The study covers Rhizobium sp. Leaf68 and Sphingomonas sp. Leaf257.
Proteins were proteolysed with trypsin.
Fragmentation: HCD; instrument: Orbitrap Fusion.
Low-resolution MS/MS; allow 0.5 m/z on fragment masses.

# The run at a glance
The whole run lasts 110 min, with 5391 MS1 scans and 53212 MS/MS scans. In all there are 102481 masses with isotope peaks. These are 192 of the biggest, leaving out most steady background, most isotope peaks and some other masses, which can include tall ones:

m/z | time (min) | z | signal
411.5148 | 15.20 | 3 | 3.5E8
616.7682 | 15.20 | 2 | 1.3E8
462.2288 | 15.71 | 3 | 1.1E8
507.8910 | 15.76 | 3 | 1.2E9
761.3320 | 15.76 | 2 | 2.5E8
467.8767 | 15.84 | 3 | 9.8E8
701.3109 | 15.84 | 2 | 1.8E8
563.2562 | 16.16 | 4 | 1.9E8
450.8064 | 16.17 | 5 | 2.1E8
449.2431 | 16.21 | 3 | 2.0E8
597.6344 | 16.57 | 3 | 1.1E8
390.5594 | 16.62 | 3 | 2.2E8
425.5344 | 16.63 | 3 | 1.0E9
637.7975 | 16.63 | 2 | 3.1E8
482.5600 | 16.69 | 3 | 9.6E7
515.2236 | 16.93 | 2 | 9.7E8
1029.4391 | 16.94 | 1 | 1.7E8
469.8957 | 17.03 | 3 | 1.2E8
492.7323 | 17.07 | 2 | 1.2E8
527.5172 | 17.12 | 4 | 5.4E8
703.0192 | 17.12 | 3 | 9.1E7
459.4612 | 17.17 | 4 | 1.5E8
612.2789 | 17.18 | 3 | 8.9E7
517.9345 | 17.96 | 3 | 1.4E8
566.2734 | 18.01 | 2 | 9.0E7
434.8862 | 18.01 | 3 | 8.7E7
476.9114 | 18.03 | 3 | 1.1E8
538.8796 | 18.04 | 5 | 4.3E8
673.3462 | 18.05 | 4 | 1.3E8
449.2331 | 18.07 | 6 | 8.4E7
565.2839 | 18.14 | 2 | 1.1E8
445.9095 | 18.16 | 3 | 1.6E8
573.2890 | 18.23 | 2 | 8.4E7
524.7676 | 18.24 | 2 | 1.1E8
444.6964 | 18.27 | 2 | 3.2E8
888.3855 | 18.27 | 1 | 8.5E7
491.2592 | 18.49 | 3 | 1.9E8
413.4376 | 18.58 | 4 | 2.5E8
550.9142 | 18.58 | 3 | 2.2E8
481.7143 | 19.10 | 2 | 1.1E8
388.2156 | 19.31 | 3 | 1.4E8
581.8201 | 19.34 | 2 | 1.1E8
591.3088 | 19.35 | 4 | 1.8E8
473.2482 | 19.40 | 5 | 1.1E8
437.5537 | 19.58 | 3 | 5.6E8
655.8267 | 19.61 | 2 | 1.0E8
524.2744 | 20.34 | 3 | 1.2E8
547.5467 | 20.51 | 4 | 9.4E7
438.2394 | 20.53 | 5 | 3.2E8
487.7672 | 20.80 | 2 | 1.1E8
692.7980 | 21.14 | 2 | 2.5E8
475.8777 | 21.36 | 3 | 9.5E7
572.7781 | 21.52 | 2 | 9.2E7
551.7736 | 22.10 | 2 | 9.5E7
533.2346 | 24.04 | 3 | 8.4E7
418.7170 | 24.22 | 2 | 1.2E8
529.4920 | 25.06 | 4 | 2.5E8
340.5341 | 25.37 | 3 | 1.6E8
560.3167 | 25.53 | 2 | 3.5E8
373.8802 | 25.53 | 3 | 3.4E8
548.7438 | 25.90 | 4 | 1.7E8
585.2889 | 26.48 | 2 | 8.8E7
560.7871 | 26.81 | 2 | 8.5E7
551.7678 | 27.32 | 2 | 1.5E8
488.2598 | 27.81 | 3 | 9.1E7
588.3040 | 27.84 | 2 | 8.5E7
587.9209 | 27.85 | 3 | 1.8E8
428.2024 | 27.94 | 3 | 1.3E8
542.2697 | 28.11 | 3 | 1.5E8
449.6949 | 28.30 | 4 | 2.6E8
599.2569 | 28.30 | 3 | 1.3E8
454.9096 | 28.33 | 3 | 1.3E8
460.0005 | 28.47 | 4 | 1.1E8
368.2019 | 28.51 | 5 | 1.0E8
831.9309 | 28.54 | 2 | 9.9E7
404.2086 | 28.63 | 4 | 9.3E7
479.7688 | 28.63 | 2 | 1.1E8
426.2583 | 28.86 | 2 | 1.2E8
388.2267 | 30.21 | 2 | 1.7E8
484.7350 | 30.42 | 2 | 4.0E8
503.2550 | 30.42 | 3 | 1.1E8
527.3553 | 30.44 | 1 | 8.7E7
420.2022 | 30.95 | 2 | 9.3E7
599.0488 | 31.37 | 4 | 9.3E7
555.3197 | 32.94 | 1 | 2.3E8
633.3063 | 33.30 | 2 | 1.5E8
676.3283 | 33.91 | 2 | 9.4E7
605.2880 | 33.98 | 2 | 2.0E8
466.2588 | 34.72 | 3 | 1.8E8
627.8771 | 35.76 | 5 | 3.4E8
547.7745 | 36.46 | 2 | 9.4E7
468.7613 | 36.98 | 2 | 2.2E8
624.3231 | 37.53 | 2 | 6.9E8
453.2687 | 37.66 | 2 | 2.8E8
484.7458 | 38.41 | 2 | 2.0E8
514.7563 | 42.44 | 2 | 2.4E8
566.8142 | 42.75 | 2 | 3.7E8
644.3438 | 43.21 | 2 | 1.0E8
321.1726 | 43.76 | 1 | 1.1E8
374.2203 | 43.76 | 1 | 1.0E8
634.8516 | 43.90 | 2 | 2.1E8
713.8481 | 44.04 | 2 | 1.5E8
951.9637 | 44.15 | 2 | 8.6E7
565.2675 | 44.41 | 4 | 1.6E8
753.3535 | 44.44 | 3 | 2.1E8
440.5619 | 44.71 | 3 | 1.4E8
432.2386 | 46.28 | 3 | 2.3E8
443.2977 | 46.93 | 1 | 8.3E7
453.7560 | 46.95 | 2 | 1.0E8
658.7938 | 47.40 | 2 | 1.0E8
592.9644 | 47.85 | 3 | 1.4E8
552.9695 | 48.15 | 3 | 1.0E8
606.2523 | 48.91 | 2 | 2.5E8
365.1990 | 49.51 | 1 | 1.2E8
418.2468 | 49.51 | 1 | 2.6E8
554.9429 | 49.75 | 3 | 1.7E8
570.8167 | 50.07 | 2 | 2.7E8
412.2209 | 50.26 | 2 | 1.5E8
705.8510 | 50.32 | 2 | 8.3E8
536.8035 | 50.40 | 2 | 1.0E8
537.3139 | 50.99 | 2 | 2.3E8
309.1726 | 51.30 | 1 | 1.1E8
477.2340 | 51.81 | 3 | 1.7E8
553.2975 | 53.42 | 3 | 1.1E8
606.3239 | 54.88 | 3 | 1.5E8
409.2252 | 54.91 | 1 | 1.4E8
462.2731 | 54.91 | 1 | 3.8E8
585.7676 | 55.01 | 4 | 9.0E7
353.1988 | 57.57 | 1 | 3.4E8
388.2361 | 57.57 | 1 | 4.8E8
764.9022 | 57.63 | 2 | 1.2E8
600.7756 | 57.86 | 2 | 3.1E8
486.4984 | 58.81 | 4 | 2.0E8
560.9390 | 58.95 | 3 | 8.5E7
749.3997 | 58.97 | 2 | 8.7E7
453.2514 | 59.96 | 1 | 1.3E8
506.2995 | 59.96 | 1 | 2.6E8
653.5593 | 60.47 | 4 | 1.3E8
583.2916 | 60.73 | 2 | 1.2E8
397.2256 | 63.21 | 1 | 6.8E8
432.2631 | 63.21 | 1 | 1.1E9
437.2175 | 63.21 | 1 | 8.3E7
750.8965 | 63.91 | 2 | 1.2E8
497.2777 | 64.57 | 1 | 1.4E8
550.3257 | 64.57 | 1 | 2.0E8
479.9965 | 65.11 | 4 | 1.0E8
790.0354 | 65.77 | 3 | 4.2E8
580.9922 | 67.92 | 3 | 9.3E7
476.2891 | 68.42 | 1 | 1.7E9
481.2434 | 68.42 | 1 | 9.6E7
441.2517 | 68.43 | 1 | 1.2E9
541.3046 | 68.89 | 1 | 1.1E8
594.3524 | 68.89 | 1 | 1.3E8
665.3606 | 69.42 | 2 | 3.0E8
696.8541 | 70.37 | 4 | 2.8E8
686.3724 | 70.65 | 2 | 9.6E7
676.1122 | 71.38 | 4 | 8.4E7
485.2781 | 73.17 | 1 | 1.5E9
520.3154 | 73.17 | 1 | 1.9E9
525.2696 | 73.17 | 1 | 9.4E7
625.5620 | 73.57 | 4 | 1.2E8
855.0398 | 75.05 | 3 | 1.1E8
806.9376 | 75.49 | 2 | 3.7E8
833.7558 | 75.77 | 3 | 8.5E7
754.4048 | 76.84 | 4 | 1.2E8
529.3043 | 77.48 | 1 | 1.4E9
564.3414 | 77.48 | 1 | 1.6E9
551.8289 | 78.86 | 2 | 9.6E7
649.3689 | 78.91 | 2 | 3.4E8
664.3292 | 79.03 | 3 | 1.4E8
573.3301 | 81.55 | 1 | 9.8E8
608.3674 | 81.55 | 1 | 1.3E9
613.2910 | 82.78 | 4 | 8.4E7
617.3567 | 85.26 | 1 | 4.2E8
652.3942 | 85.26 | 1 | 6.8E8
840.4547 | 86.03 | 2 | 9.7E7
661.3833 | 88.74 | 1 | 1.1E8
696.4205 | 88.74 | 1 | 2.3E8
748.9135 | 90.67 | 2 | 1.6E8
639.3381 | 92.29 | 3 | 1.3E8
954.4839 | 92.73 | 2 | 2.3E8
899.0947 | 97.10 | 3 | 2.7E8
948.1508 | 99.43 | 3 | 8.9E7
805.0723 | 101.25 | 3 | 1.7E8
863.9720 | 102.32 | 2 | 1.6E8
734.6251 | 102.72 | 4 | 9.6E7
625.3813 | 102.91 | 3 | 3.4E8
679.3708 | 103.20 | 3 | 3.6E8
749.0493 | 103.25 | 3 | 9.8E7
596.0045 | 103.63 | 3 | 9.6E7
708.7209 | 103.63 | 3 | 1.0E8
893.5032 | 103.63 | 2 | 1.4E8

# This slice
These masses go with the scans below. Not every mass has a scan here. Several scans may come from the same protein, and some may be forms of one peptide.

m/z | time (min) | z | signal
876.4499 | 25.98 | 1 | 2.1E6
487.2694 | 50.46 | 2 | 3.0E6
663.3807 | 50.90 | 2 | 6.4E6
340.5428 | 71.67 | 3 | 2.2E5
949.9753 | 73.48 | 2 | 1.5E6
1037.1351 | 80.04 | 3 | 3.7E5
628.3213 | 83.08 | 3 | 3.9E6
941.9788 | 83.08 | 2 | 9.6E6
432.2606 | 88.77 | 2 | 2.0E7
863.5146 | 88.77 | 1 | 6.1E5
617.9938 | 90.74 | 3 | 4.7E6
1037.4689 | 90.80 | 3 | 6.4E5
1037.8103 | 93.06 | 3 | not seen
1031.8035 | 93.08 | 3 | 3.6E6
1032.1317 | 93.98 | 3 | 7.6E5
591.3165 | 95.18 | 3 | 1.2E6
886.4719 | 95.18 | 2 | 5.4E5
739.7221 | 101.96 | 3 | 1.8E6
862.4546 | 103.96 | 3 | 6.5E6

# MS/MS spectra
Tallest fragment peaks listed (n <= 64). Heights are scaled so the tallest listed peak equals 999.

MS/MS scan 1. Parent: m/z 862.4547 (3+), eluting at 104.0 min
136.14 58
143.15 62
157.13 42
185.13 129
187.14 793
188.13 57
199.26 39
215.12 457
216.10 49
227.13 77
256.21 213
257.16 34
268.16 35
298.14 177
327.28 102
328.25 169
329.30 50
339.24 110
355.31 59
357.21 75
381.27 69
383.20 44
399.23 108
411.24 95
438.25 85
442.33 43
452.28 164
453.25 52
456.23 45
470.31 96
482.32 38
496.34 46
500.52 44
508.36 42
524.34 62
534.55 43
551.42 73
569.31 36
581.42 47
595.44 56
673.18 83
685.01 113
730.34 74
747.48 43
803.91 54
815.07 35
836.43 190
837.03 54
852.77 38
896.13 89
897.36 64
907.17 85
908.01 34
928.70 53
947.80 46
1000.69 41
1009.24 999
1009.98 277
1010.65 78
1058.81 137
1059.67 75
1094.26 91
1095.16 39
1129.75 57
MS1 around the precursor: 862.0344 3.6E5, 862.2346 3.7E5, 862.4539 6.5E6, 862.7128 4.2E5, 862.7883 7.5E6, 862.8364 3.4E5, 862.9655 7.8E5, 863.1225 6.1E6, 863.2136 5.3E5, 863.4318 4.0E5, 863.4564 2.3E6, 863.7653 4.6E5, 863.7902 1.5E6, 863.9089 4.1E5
Assignment: TILAAVPEALLAYSC[+57.0215]DKNFGLYR
Probability correct: 90%
Protein: Aromatic amino acid transaminase (N4G62_01650, A0ABU5LLC7, Sphingomonas sanguinis)
Peak identities:
m/z 1009.24: y17 2+
m/z 187.14: a2
m/z 215.12: b2
m/z 328.25: b3
m/z 452.28: b5-H2O
m/z 1058.81: y18 2+
m/z 399.23: b4
m/z 470.31: b5
m/z 1094.26: y19 2+
m/z 896.13: y15 2+
m/z 673.18: y17 3+
m/z 551.42: b6-H2O
m/z 381.27: b4-H2O
m/z 136.14: imm. Y
m/z 1129.75: y20 2+
m/z 803.91: y13 2+
m/z 453.25: b5-H2O 13C
m/z 508.36: y4
m/z 157.13: y1-H2O
m/z 569.31: b6

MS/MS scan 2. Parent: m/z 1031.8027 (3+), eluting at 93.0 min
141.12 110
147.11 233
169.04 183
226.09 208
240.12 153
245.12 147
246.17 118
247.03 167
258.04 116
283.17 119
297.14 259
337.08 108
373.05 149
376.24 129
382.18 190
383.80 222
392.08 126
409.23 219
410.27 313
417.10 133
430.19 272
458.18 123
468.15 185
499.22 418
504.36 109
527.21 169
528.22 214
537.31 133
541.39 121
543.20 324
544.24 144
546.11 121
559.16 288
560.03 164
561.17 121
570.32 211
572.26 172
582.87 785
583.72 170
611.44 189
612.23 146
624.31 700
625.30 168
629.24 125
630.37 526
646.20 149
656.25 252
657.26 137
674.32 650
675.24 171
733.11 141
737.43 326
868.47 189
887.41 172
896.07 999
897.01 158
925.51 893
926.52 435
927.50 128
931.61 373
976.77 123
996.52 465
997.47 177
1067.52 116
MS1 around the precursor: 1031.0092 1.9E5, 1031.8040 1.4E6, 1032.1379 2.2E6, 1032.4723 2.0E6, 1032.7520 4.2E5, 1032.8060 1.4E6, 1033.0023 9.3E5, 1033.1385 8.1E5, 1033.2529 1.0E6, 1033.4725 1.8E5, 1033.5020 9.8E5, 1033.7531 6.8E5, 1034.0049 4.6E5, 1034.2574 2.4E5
Assignment: MDEQGLPQGFEAPNGDDAGPAAGMISQYVK
Probability correct: 99%
Protein: Protein-export protein SecB (secB, A0ABU5LPA3, Sphingomonas sanguinis)
Peak identities:
m/z 896.07: y18 2+
m/z 925.51: y8
m/z 582.87: y11 2+
m/z 624.31: y5
m/z 674.32: b6
m/z 996.52: y9
m/z 926.52: y8 13C
m/z 499.22: y9 2+
m/z 931.61: y19 2+
m/z 737.43: y6
m/z 543.20: b5-H2O
m/z 656.25: b6-H2O
m/z 147.11: y1
m/z 409.23: y3
m/z 868.47: y7
m/z 611.44: y12 2+
m/z 997.47: y9 13C
m/z 675.24: b6 13C
m/z 625.30: y5 13C
m/z 247.03: b2
m/z 544.24: b5-H2O 13C
m/z 537.31: y4
m/z 376.24: b3
m/z 246.17: y2
m/z 1067.52: y10

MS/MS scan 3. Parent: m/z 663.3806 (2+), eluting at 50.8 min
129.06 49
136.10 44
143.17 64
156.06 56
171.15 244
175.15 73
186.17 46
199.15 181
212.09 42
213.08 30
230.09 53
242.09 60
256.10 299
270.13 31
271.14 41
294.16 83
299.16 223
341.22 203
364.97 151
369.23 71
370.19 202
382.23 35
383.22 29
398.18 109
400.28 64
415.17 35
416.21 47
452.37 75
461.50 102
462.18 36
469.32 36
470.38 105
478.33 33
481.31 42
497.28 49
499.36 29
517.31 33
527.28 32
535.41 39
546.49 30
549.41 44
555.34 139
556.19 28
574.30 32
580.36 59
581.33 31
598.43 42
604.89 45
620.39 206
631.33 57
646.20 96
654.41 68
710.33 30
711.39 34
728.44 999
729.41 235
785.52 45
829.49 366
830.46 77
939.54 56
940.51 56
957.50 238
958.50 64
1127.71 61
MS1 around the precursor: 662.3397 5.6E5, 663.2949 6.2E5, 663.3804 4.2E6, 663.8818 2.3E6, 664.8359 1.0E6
Assignment: VVGLQTPGGTGALR
Probability correct: 99%
Protein: Aromatic amino acid transaminase (N4G62_01650, A0ABU5LLC7, Sphingomonas sanguinis)
Peak identities:
m/z 728.44: y8
m/z 829.49: y9
m/z 256.10: b3
m/z 171.15: a2
m/z 957.50: y10
m/z 729.41: y8 13C
m/z 341.22: a4 or y3-H2O
m/z 199.15: b2
m/z 364.97: y8 2+
m/z 555.34: y12-H2O 2+
m/z 398.18: y4-H2O
m/z 470.38: y10-H2O 2+
m/z 830.46: y9 13C
m/z 175.15: y1
m/z 369.23: b4
m/z 654.41: prec-H2O 2+
m/z 958.50: y10 13C
m/z 1127.71: y12
m/z 580.36: b6-H2O
m/z 631.33: y7
m/z 940.51: y10-NH3
m/z 497.28: b5
m/z 416.21: y4
m/z 598.43: b6
m/z 271.14: y2-NH3
m/z 469.32: a5
m/z 711.39: y8-NH3
m/z 517.31: y5
m/z 574.30: y6
m/z 270.13: y2-H2O
m/z 710.33: y8-H2O
m/z 499.36: y5-H2O

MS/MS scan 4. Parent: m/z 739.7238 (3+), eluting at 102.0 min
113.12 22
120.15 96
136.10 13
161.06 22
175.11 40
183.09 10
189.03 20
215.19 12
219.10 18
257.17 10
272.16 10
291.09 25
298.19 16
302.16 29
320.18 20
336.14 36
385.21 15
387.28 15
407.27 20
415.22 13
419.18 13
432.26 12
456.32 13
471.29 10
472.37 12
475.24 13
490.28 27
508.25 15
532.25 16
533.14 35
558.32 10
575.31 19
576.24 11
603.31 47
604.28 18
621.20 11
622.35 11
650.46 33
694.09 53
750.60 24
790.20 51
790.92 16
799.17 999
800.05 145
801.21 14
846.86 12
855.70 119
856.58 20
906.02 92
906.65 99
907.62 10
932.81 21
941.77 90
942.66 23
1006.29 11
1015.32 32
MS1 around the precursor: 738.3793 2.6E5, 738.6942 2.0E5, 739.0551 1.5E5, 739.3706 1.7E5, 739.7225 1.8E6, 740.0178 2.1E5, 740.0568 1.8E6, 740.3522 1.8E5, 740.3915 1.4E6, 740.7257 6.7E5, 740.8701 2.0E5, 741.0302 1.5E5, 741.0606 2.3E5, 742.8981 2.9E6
Assignment: GMFATLPLSPTQVEWLRDR
Probability correct: 99%
Protein: Aromatic amino acid transaminase (N4G62_01650, A0ABU5LLC7, Sphingomonas sanguinis)
Peak identities:
m/z 799.17: y13 2+
m/z 855.70: y14 2+
m/z 120.15: imm. F
m/z 906.02: y15 2+
m/z 941.77: y16 2+
m/z 694.09: y11 2+
m/z 603.31: b6-H2O
m/z 175.11: y1
m/z 336.14: b3
m/z 533.14: y13 3+
m/z 650.46: y10 2+
m/z 490.28: b5-H2O
m/z 750.60: y12 2+
m/z 161.06: a2
m/z 604.28: b6-H2O 13C

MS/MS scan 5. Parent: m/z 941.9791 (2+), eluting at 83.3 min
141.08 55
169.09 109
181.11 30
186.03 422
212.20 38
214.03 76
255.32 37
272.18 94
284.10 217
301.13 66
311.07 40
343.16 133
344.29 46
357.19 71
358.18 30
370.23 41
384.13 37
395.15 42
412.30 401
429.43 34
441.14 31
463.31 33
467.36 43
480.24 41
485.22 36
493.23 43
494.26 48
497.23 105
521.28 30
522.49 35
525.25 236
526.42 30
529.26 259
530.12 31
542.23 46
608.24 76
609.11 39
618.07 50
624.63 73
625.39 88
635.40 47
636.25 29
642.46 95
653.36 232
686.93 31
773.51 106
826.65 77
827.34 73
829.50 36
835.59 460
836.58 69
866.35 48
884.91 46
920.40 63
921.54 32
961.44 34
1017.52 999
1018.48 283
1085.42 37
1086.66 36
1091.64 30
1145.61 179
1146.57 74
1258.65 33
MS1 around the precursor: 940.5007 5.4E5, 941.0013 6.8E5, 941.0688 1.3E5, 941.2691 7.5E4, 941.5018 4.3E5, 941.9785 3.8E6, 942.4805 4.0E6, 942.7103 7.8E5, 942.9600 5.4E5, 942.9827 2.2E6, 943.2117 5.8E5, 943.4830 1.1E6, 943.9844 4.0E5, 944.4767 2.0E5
Assignment: NVPADQIQPFMLGEAPR
Probability correct: 99%
Protein: Protein-export protein SecB (secB, A0ABU5LPA3, Sphingomonas sanguinis)
Peak identities:
m/z 1017.52: y9
m/z 835.59: y15 2+
m/z 186.03: a2
m/z 1018.48: y9 13C
m/z 529.26: y5
m/z 1145.61: y10
m/z 343.16: y3
m/z 773.51: y7
m/z 497.23: b5
m/z 642.46: y6
m/z 272.18: y2
m/z 625.39: b6
m/z 214.03: b2
m/z 608.24: b6-NH3
m/z 1146.57: y10 13C
m/z 920.40: y8
m/z 866.35: b8
m/z 884.91: y16 2+
m/z 480.24: b5-NH3
m/z 311.07: b3
m/z 609.11: b6-NH3 13C
m/z 1258.65: y11
m/z 921.54: y8 13C
m/z 530.12: y5 13C

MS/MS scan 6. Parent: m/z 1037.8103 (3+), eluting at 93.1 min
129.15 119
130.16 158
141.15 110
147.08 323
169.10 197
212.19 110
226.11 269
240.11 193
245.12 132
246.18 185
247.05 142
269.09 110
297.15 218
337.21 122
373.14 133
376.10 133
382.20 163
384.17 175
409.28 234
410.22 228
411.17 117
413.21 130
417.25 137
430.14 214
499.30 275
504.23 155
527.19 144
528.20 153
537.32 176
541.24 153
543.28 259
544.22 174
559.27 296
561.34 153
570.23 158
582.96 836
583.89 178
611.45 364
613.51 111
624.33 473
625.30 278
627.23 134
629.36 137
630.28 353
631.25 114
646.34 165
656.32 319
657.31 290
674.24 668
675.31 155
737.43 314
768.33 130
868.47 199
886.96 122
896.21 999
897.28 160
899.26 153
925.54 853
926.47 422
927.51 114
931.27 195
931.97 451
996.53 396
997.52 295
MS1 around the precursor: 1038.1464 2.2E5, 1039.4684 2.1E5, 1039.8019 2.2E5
Assignment: MDEQGLP[+15.9949]QGFEAPNGDDAGPAAGMISQYVK picked at isotope +2
Probability correct: 80%
Other candidates: MDEQGLPQGFEAP[+15.9949]NGDDAGPAAGMISQYVK picked at isotope +2 (prob. 10%)
Same sequence; the site is what is uncertain.
Protein: Protein-export protein SecB (secB, A0ABU5LPA3, Sphingomonas sanguinis)
Peak identities, taking the likeliest candidate:
m/z 896.21: y18 2+
m/z 925.54: y8
m/z 582.96: y11 2+
m/z 674.24: b6
m/z 624.33: y5
m/z 926.47: y8 13C
m/z 996.53: y9
m/z 611.45: y12 2+
m/z 147.08: y1
m/z 656.32: b6-H2O
m/z 737.43: y6
m/z 997.52: y9 13C
m/z 409.28: y3
m/z 868.47: y7
m/z 246.18: y2
m/z 537.32: y4
m/z 646.34: a6
m/z 675.31: b6 13C
m/z 504.23: b4
m/z 561.34: b5
m/z 376.10: b3
m/z 129.15: y1-H2O

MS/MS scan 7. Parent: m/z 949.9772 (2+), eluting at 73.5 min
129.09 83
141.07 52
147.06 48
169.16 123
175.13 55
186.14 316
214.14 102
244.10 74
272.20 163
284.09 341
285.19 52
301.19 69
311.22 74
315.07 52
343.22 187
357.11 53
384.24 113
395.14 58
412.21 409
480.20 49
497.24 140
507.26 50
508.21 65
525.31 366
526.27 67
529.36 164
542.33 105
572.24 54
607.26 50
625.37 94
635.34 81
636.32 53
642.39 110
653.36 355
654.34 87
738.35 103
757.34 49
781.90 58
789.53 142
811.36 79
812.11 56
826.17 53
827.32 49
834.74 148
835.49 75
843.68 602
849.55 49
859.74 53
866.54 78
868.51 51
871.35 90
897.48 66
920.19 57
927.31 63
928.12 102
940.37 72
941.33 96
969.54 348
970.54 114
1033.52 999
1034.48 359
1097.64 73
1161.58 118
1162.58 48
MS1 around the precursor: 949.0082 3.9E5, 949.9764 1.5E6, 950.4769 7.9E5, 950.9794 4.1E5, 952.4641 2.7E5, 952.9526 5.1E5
Relative to scan 5, the neutral mass is about 16.00 Da heavier. Recurring here: that scan's b2, b3, b5, b8, y2, y3, y5 and y6. Moved by the same mass, divided by the ion's charge: scan 5's y7 to 789.53, y9 to 1033.52, y10 to 1161.58, y15 2+ to 843.68.
Assignment: NVPADQIQPFM[+15.9949]LGEAPR
Probability correct: 99%
Protein: Protein-export protein SecB (secB, A0ABU5LPA3, Sphingomonas sanguinis)
Peak identities:
m/z 1033.52: y9
m/z 843.68: y15 2+
m/z 1034.48: y9 13C
m/z 186.14: a2
m/z 343.22: y3
m/z 529.36: y5
m/z 272.20: y2
m/z 789.53: y7
m/z 497.24: b5
m/z 1161.58: y10
m/z 642.39: y6
m/z 738.35: b7
m/z 214.14: b2
m/z 941.33: prec-H2O 2+
m/z 625.37: b6 or y6-NH3
m/z 866.54: b8
m/z 311.22: b3
m/z 175.13: y1
m/z 607.26: b6-H2O
m/z 849.55: b8-NH3
m/z 480.20: b5-NH3
m/z 1162.58: y10 13C

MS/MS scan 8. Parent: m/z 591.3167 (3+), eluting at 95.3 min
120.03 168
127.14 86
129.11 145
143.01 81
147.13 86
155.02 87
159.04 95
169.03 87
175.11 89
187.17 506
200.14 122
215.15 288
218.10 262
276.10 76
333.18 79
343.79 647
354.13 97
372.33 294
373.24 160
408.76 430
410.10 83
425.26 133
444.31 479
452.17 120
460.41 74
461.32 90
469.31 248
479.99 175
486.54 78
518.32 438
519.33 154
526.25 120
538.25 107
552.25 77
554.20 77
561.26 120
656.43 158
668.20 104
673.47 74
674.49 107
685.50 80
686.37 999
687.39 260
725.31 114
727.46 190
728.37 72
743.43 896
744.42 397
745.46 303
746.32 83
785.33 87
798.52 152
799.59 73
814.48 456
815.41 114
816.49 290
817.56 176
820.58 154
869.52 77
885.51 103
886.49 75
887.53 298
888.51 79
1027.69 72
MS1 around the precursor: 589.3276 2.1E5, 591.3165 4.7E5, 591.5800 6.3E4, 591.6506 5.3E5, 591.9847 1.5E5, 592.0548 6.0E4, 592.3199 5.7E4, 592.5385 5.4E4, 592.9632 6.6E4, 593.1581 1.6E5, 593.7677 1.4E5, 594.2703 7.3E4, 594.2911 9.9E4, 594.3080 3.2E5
Assignment: TLFQALAAAAAGPAGQDAK
Probability correct: 99%
Protein: PTS IIA-like nitrogen regulatory protein PtsN (ptsN, A0ABU5LRB9, Sphingomonas sanguinis)
Peak identities:
m/z 686.37: y7
m/z 743.43: y8
m/z 343.79: y7 2+
m/z 187.17: a2
m/z 444.31: b9 2+
m/z 814.48: y9
m/z 518.32: y5
m/z 408.76: b8 2+
m/z 744.42: y8 13C
m/z 887.53: b9
m/z 372.33: y8 2+
m/z 816.49: b8
m/z 215.15: b2
m/z 218.10: y2
m/z 687.39: y7 13C
m/z 727.46: b7-H2O
m/z 817.56: b8 13C
m/z 479.99: b10 2+
m/z 120.03: imm. F
m/z 656.43: b6-H2O or b15 2+
m/z 519.33: y5 13C
m/z 798.52: b8-H2O
m/z 129.11: y1-H2O
m/z 200.14: y2-H2O
m/z 561.26: b5
m/z 815.41: y9 13C
m/z 674.49: b6
m/z 885.51: y10
m/z 461.32: y4
m/z 147.13: y1
m/z 333.18: y3
m/z 888.51: b9 13C
m/z 869.52: b9-H2O
m/z 886.49: y10 13C
m/z 799.59: b8-H2O 13C
m/z 1027.69: y12

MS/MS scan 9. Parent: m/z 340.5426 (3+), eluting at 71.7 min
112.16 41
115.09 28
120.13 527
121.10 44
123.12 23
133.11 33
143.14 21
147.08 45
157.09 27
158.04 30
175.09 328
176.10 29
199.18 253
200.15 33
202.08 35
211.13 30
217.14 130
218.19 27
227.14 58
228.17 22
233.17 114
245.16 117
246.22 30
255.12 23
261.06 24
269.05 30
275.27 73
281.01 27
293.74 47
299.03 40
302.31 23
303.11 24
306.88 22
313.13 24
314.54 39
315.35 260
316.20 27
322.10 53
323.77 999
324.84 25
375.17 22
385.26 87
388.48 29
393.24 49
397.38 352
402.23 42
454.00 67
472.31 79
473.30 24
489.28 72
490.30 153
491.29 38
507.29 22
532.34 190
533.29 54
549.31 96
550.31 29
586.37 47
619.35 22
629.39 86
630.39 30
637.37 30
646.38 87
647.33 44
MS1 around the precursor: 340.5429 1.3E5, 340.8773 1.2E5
Assignment: LLFPFARR
Probability correct: 90%
Protein: Protein-export protein SecB (secB, A0ABU5LPA3, Sphingomonas sanguinis)
Peak identities:
m/z 323.77: y5 2+
m/z 120.13: imm. F
m/z 397.38: y6 2+
m/z 175.09: y1
m/z 199.18: a2
m/z 532.34: y4-NH3
m/z 549.31: y4
m/z 385.26: y3-NH3
m/z 646.38: y5
m/z 629.39: y5-NH3
m/z 533.29: y4-NH3 13C
m/z 647.33: y5 13C
m/z 402.23: y3
m/z 630.39: y5-NH3 13C
m/z 550.31: y4 13C

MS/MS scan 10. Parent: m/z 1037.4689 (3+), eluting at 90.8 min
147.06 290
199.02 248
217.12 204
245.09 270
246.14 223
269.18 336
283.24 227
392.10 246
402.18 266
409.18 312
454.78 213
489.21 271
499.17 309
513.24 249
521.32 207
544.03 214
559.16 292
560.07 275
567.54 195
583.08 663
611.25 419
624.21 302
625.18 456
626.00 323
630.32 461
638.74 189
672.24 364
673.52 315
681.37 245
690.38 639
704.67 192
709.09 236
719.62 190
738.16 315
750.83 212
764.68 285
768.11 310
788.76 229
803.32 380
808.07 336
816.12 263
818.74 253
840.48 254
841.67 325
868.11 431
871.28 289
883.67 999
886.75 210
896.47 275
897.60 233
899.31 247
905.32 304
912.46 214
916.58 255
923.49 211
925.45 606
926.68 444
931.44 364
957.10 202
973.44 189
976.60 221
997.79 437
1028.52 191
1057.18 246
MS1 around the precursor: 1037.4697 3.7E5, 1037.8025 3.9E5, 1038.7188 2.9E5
Assignment: M[+15.9949]DEQGLPQGFEAPNGDDAGPAAGMISQYVK picked at isotope +1
Probability correct: 85%
Protein: Protein-export protein SecB (secB, A0ABU5LPA3, Sphingomonas sanguinis)
Peak identities:
m/z 690.38: b6
m/z 925.45: y8
m/z 868.11: y7
m/z 611.25: y12 2+
m/z 672.24: b6-H2O
m/z 931.44: y19 2+
m/z 269.18: y4 2+
m/z 409.18: y3
m/z 624.21: y5
m/z 559.16: b5-H2O
m/z 147.06: y1
m/z 245.09: b2-H2O
m/z 392.10: b3
m/z 973.44: b19 2+

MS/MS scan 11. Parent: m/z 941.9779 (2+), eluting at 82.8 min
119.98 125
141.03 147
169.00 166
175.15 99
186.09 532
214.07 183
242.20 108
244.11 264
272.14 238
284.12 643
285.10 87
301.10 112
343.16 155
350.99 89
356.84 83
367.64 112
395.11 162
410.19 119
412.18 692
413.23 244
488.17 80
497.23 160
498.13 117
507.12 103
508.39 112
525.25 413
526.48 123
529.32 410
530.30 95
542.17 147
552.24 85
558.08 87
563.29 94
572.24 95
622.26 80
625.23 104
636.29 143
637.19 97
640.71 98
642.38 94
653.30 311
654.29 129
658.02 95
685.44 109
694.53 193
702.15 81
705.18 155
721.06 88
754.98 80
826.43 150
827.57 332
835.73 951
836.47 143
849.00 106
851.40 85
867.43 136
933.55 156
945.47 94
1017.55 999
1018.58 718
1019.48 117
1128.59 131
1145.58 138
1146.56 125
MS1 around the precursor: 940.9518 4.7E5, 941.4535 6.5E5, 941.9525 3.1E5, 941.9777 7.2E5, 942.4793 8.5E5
Same precursor as scan 5 and at about the same time. Shared peaks include that scan's b6, y2, y3, y5, y6, y9, y10 and y15 2+.
Assignment: NVPADQIQPFMLGEAPR
Probability correct: 99%
Protein: Protein-export protein SecB (secB, A0ABU5LPA3, Sphingomonas sanguinis)
Peak identities:
m/z 1017.55: y9
m/z 835.73: y15 2+
m/z 1018.58: y9 13C
m/z 186.09: a2
m/z 529.32: y5
m/z 272.14: y2
m/z 214.07: b2
m/z 497.23: b5
m/z 343.16: y3
m/z 1145.58: y10
m/z 1146.56: y10 13C
m/z 119.98: imm. F
m/z 625.23: b6
m/z 175.15: y1
m/z 530.30: y5 13C
m/z 642.38: y6
m/z 945.47: b9-H2O

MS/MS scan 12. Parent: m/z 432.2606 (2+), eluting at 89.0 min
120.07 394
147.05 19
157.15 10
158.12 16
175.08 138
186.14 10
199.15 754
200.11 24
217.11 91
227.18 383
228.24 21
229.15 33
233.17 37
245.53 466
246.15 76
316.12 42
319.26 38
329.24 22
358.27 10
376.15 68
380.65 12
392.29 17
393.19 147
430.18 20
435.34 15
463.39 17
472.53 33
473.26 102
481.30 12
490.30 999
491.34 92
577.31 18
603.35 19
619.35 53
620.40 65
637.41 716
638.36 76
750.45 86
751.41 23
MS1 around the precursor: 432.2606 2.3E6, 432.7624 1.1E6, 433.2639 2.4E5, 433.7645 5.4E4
Against scan 9, the neutral mass is about 156.10 Da lighter. The peaks in common include scan 9's y1. Moved by the same mass, divided by the ion's charge: scan 9's y3 to 246.15 (y2 here), y4 to 393.19 (y3 here), y5 to 490.30 (y4 here), y5 2+ to 245.53 (y4 2+ here), y6 2+ to 319.26 (y5 2+ here).
Assignment: LLFPFAR
Probability correct: 99%
Protein: Protein-export protein SecB (secB, A0ABU5LPA3, Sphingomonas sanguinis)
Peak identities:
m/z 490.30: y4
m/z 199.15: a2
m/z 637.41: y5
m/z 245.53: y4 2+
m/z 120.07: imm. F
m/z 227.18: b2
m/z 393.19: y3
m/z 175.08: y1
m/z 473.26: y4-NH3
m/z 491.34: y4 13C
m/z 750.45: y6
m/z 638.36: y5 13C
m/z 246.15: y2
m/z 620.40: y5-NH3
m/z 619.35: y5-H2O
m/z 319.26: y5 2+
m/z 229.15: y2-NH3
m/z 751.41: y6 13C

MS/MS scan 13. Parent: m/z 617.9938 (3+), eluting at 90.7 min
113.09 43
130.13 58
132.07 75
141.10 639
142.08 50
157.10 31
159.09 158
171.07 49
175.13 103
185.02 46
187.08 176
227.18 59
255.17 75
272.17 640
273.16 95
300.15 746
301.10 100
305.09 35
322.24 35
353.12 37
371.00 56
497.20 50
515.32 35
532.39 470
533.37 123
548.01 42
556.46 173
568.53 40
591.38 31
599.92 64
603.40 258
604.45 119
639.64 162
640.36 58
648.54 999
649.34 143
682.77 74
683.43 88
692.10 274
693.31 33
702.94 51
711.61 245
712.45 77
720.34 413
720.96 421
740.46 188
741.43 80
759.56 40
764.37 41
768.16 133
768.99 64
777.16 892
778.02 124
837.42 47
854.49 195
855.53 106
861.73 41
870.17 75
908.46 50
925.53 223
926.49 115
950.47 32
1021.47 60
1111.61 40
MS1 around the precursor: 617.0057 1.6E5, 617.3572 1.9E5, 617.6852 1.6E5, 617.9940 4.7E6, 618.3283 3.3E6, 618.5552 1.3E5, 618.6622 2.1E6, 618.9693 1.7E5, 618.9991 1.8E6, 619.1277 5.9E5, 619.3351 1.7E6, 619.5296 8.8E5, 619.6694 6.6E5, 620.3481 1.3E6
Assignment: IWIGSPSWANHAPLFR
Probability correct: 99%
Protein: Aromatic amino acid transaminase (N4G62_01650, A0ABU5LLC7, Sphingomonas sanguinis)
Peak identities:
m/z 648.54: y11 2+
m/z 777.16: y14 2+
m/z 300.15: b2
m/z 272.17: a2
m/z 532.39: y4
m/z 720.34: y13 2+
m/z 692.10: y12 2+
m/z 603.40: y5
m/z 711.61: y13-H2O 2+
m/z 925.53: y8
m/z 854.49: y7
m/z 740.46: y6
m/z 556.46: y9 2+
m/z 159.09: imm. W
m/z 768.16: y14-H2O 2+
m/z 533.37: y4 13C
m/z 604.45: y5 13C
m/z 926.49: y8 13C
m/z 855.53: y7 13C
m/z 175.13: y1
m/z 741.43: b7
m/z 870.17: y15 2+
m/z 599.92: y10 2+
m/z 908.46: y8-NH3
m/z 837.42: y7-NH3
m/z 1111.61: y9
m/z 515.32: y4-NH3
m/z 322.24: y2
m/z 157.10: y1-H2O

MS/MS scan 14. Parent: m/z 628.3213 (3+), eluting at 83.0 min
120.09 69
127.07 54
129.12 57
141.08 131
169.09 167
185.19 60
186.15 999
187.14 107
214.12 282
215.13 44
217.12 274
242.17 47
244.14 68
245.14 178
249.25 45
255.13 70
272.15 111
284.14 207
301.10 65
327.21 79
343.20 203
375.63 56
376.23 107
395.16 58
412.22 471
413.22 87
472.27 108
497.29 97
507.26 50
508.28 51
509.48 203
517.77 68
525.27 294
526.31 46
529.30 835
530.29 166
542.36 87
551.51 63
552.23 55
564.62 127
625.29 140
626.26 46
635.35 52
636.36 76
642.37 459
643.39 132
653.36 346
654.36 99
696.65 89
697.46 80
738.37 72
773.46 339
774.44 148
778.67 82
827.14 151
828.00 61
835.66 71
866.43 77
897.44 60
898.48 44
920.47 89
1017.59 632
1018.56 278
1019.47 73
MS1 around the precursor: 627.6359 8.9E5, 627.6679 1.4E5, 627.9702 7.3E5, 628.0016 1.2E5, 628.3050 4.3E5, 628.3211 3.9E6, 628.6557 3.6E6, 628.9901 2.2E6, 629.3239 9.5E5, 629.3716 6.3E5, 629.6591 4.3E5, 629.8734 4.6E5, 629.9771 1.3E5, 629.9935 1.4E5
Same neutral mass as scan 11, in a different charge state and at about the same time. Shared peaks include scan 11's b5, b6, y2, y3, y5, y6, y9 and y15 2+.
Assignment: NVPADQIQPFMLGEAPR
Probability correct: 99%
Protein: Protein-export protein SecB (secB, A0ABU5LPA3, Sphingomonas sanguinis)
Peak identities:
m/z 186.15: a2
m/z 529.30: y5
m/z 1017.59: y9
m/z 642.37: y6
m/z 773.46: y7
m/z 214.12: b2
m/z 1018.56: y9 13C
m/z 509.48: y9 2+
m/z 343.20: y3
m/z 530.29: y5 13C
m/z 774.44: y7 13C
m/z 625.29: b6
m/z 643.39: y6 13C
m/z 272.15: y2
m/z 472.27: y4
m/z 497.29: b5
m/z 920.47: y8
m/z 866.43: b8
m/z 738.37: b7
m/z 835.66: y15 2+
m/z 255.13: y2-NH3
m/z 120.09: imm. F
m/z 626.26: b6 13C

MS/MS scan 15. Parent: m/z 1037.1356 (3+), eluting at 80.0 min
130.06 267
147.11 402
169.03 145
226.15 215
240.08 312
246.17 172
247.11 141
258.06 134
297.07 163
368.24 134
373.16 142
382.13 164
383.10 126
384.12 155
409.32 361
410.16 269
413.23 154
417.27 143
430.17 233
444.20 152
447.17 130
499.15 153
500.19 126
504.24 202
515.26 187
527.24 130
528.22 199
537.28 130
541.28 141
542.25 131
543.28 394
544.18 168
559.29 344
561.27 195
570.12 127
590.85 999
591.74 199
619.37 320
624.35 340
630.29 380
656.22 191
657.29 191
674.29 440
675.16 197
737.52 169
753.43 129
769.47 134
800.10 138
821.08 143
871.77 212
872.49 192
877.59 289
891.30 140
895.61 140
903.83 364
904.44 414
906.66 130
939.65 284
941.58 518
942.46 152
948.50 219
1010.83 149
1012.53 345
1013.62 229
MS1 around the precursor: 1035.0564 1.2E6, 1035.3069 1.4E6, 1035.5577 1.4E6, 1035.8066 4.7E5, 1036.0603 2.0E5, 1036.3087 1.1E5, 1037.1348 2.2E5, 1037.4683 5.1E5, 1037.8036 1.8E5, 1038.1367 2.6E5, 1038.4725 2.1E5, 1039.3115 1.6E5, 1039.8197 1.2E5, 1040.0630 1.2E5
Compared with scan 2, the neutral mass is about 16.00 Da heavier. Recurring here: scan 2's b6, y1, y2, y3, y4, y5 and y6. Shifted by that mass, divided by the ion's charge: that scan's y8 to 941.58, y9 to 1012.53, y11 2+ to 590.85, y12 2+ to 619.37, y18 2+ to 903.83.
Assignment: MDEQGLPQGFEAPNGDDAGPAAGM[+15.9949]ISQYVK
Probability correct: 99%
Protein: Protein-export protein SecB (secB, A0ABU5LPA3, Sphingomonas sanguinis)
Peak identities:
m/z 590.85: y11 2+
m/z 941.58: y8
m/z 674.29: b6
m/z 147.11: y1
m/z 903.83: y18 2+
m/z 409.32: y3
m/z 1012.53: y9
m/z 624.35: y5
m/z 619.37: y12 2+
m/z 939.65: y19 2+
m/z 130.06: y1-NH3
m/z 1013.62: y9 13C
m/z 504.24: b4
m/z 675.16: b6 13C
m/z 561.27: b5
m/z 246.17: y2
m/z 737.52: y6
m/z 942.46: y8 13C
m/z 537.28: y4

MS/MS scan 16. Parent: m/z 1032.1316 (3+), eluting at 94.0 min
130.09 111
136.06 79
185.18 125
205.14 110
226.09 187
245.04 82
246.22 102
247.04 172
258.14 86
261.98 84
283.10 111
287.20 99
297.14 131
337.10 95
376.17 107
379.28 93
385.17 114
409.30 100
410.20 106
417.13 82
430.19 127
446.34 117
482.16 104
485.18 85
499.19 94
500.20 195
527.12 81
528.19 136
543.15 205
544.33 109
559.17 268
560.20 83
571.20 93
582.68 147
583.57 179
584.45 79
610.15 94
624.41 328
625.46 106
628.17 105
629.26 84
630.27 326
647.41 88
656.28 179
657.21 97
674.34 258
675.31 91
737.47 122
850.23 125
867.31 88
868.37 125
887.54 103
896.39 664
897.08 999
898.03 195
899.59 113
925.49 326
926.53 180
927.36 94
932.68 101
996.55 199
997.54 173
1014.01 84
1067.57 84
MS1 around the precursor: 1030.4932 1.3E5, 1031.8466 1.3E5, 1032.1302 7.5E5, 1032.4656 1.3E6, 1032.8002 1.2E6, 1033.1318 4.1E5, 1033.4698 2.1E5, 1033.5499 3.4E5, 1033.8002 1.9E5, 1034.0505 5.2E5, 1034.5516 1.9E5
Against scan 2, the neutral mass is about 0.99 Da heavier. The peaks in common include scan 2's y3, y5, y6, y7, y8, y9, y10 and y18 2+.
Assignment: MDEQGLPQGFEAPN[+0.9840]GDDAGPAAGMISQYVK
Probability correct: 90%
Protein: Protein-export protein SecB (secB, A0ABU5LPA3, Sphingomonas sanguinis)
Peak identities:
m/z 896.39: y18 2+
m/z 624.41: y5
m/z 925.49: y8
m/z 674.34: b6
m/z 996.55: y9
m/z 926.53: y8 13C
m/z 656.28: b6-H2O
m/z 247.04: b2
m/z 868.37: y7
m/z 737.47: y6
m/z 130.09: y1-NH3
m/z 205.14: y3 2+
m/z 376.17: b3
m/z 625.46: y5 13C
m/z 246.22: y2
m/z 409.30: y3
m/z 657.21: b6-H2O 13C
m/z 675.31: b6 13C
m/z 1067.57: y10
m/z 136.06: imm. Y

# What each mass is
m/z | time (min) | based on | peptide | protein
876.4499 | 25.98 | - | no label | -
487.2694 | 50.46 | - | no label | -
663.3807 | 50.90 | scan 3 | VVGLQTPGGTGALR | Aromatic amino acid transaminase (A0ABU5LLC7)
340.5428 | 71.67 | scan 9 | LLFPFARR | secB
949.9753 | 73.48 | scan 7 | NVPADQIQPFM[+15.9949]LGEAPR | secB
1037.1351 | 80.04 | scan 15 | MDEQGLPQGFEAPNGDDAGPAAGM[+15.9949]ISQYVK | secB
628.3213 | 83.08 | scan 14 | NVPADQIQPFMLGEAPR | secB
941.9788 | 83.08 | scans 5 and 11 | NVPADQIQPFMLGEAPR | secB
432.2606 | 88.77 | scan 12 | LLFPFAR | secB
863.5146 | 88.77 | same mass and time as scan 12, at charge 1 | LLFPFAR | secB
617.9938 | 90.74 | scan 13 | IWIGSPSWANHAPLFR | Aromatic amino acid transaminase (A0ABU5LLC7)
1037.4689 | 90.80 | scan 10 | M[+15.9949]DEQGLPQGFEAPNGDDAGPAAGMISQYVK picked at isotope +1 | secB
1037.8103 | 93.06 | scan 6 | MDEQGLP[+15.9949]QGFEAPNGDDAGPAAGMISQYVK picked at isotope +2 (site uncertain) | secB
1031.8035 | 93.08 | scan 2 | MDEQGLPQGFEAPNGDDAGPAAGMISQYVK | secB
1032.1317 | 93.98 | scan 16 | MDEQGLPQGFEAPN[+0.9840]GDDAGPAAGMISQYVK | secB
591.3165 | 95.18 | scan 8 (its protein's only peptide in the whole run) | TLFQALAAAAAGPAGQDAK | ptsN (rests on one peptide)
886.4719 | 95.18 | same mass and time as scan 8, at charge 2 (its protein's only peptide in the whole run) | TLFQALAAAAAGPAGQDAK | ptsN (rests on one peptide)
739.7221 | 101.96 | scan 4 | GMFATLPLSPTQVEWLRDR | Aromatic amino acid transaminase (A0ABU5LLC7)
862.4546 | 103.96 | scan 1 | TILAAVPEALLAYSC[+57.0215]DKNFGLYR | Aromatic amino acid transaminase (A0ABU5LLC7)

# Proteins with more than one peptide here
- Scans 1, 3, 4 and 13: 4 peptides of Aromatic amino acid transaminase (N4G62_01650, A0ABU5LLC7, Sphingomonas sanguinis). These scans cover residues 93-106, 120-135, 227-249 and 341-359 of its 396 residues.
- Scans 2, 5, 6, 7, 9, 10, 11, 12, 14, 15 and 16: 4 peptides of Protein-export protein SecB (secB, A0ABU5LPA3, Sphingomonas sanguinis). These scans cover residues 1-30 and 99-123 of its 168 residues.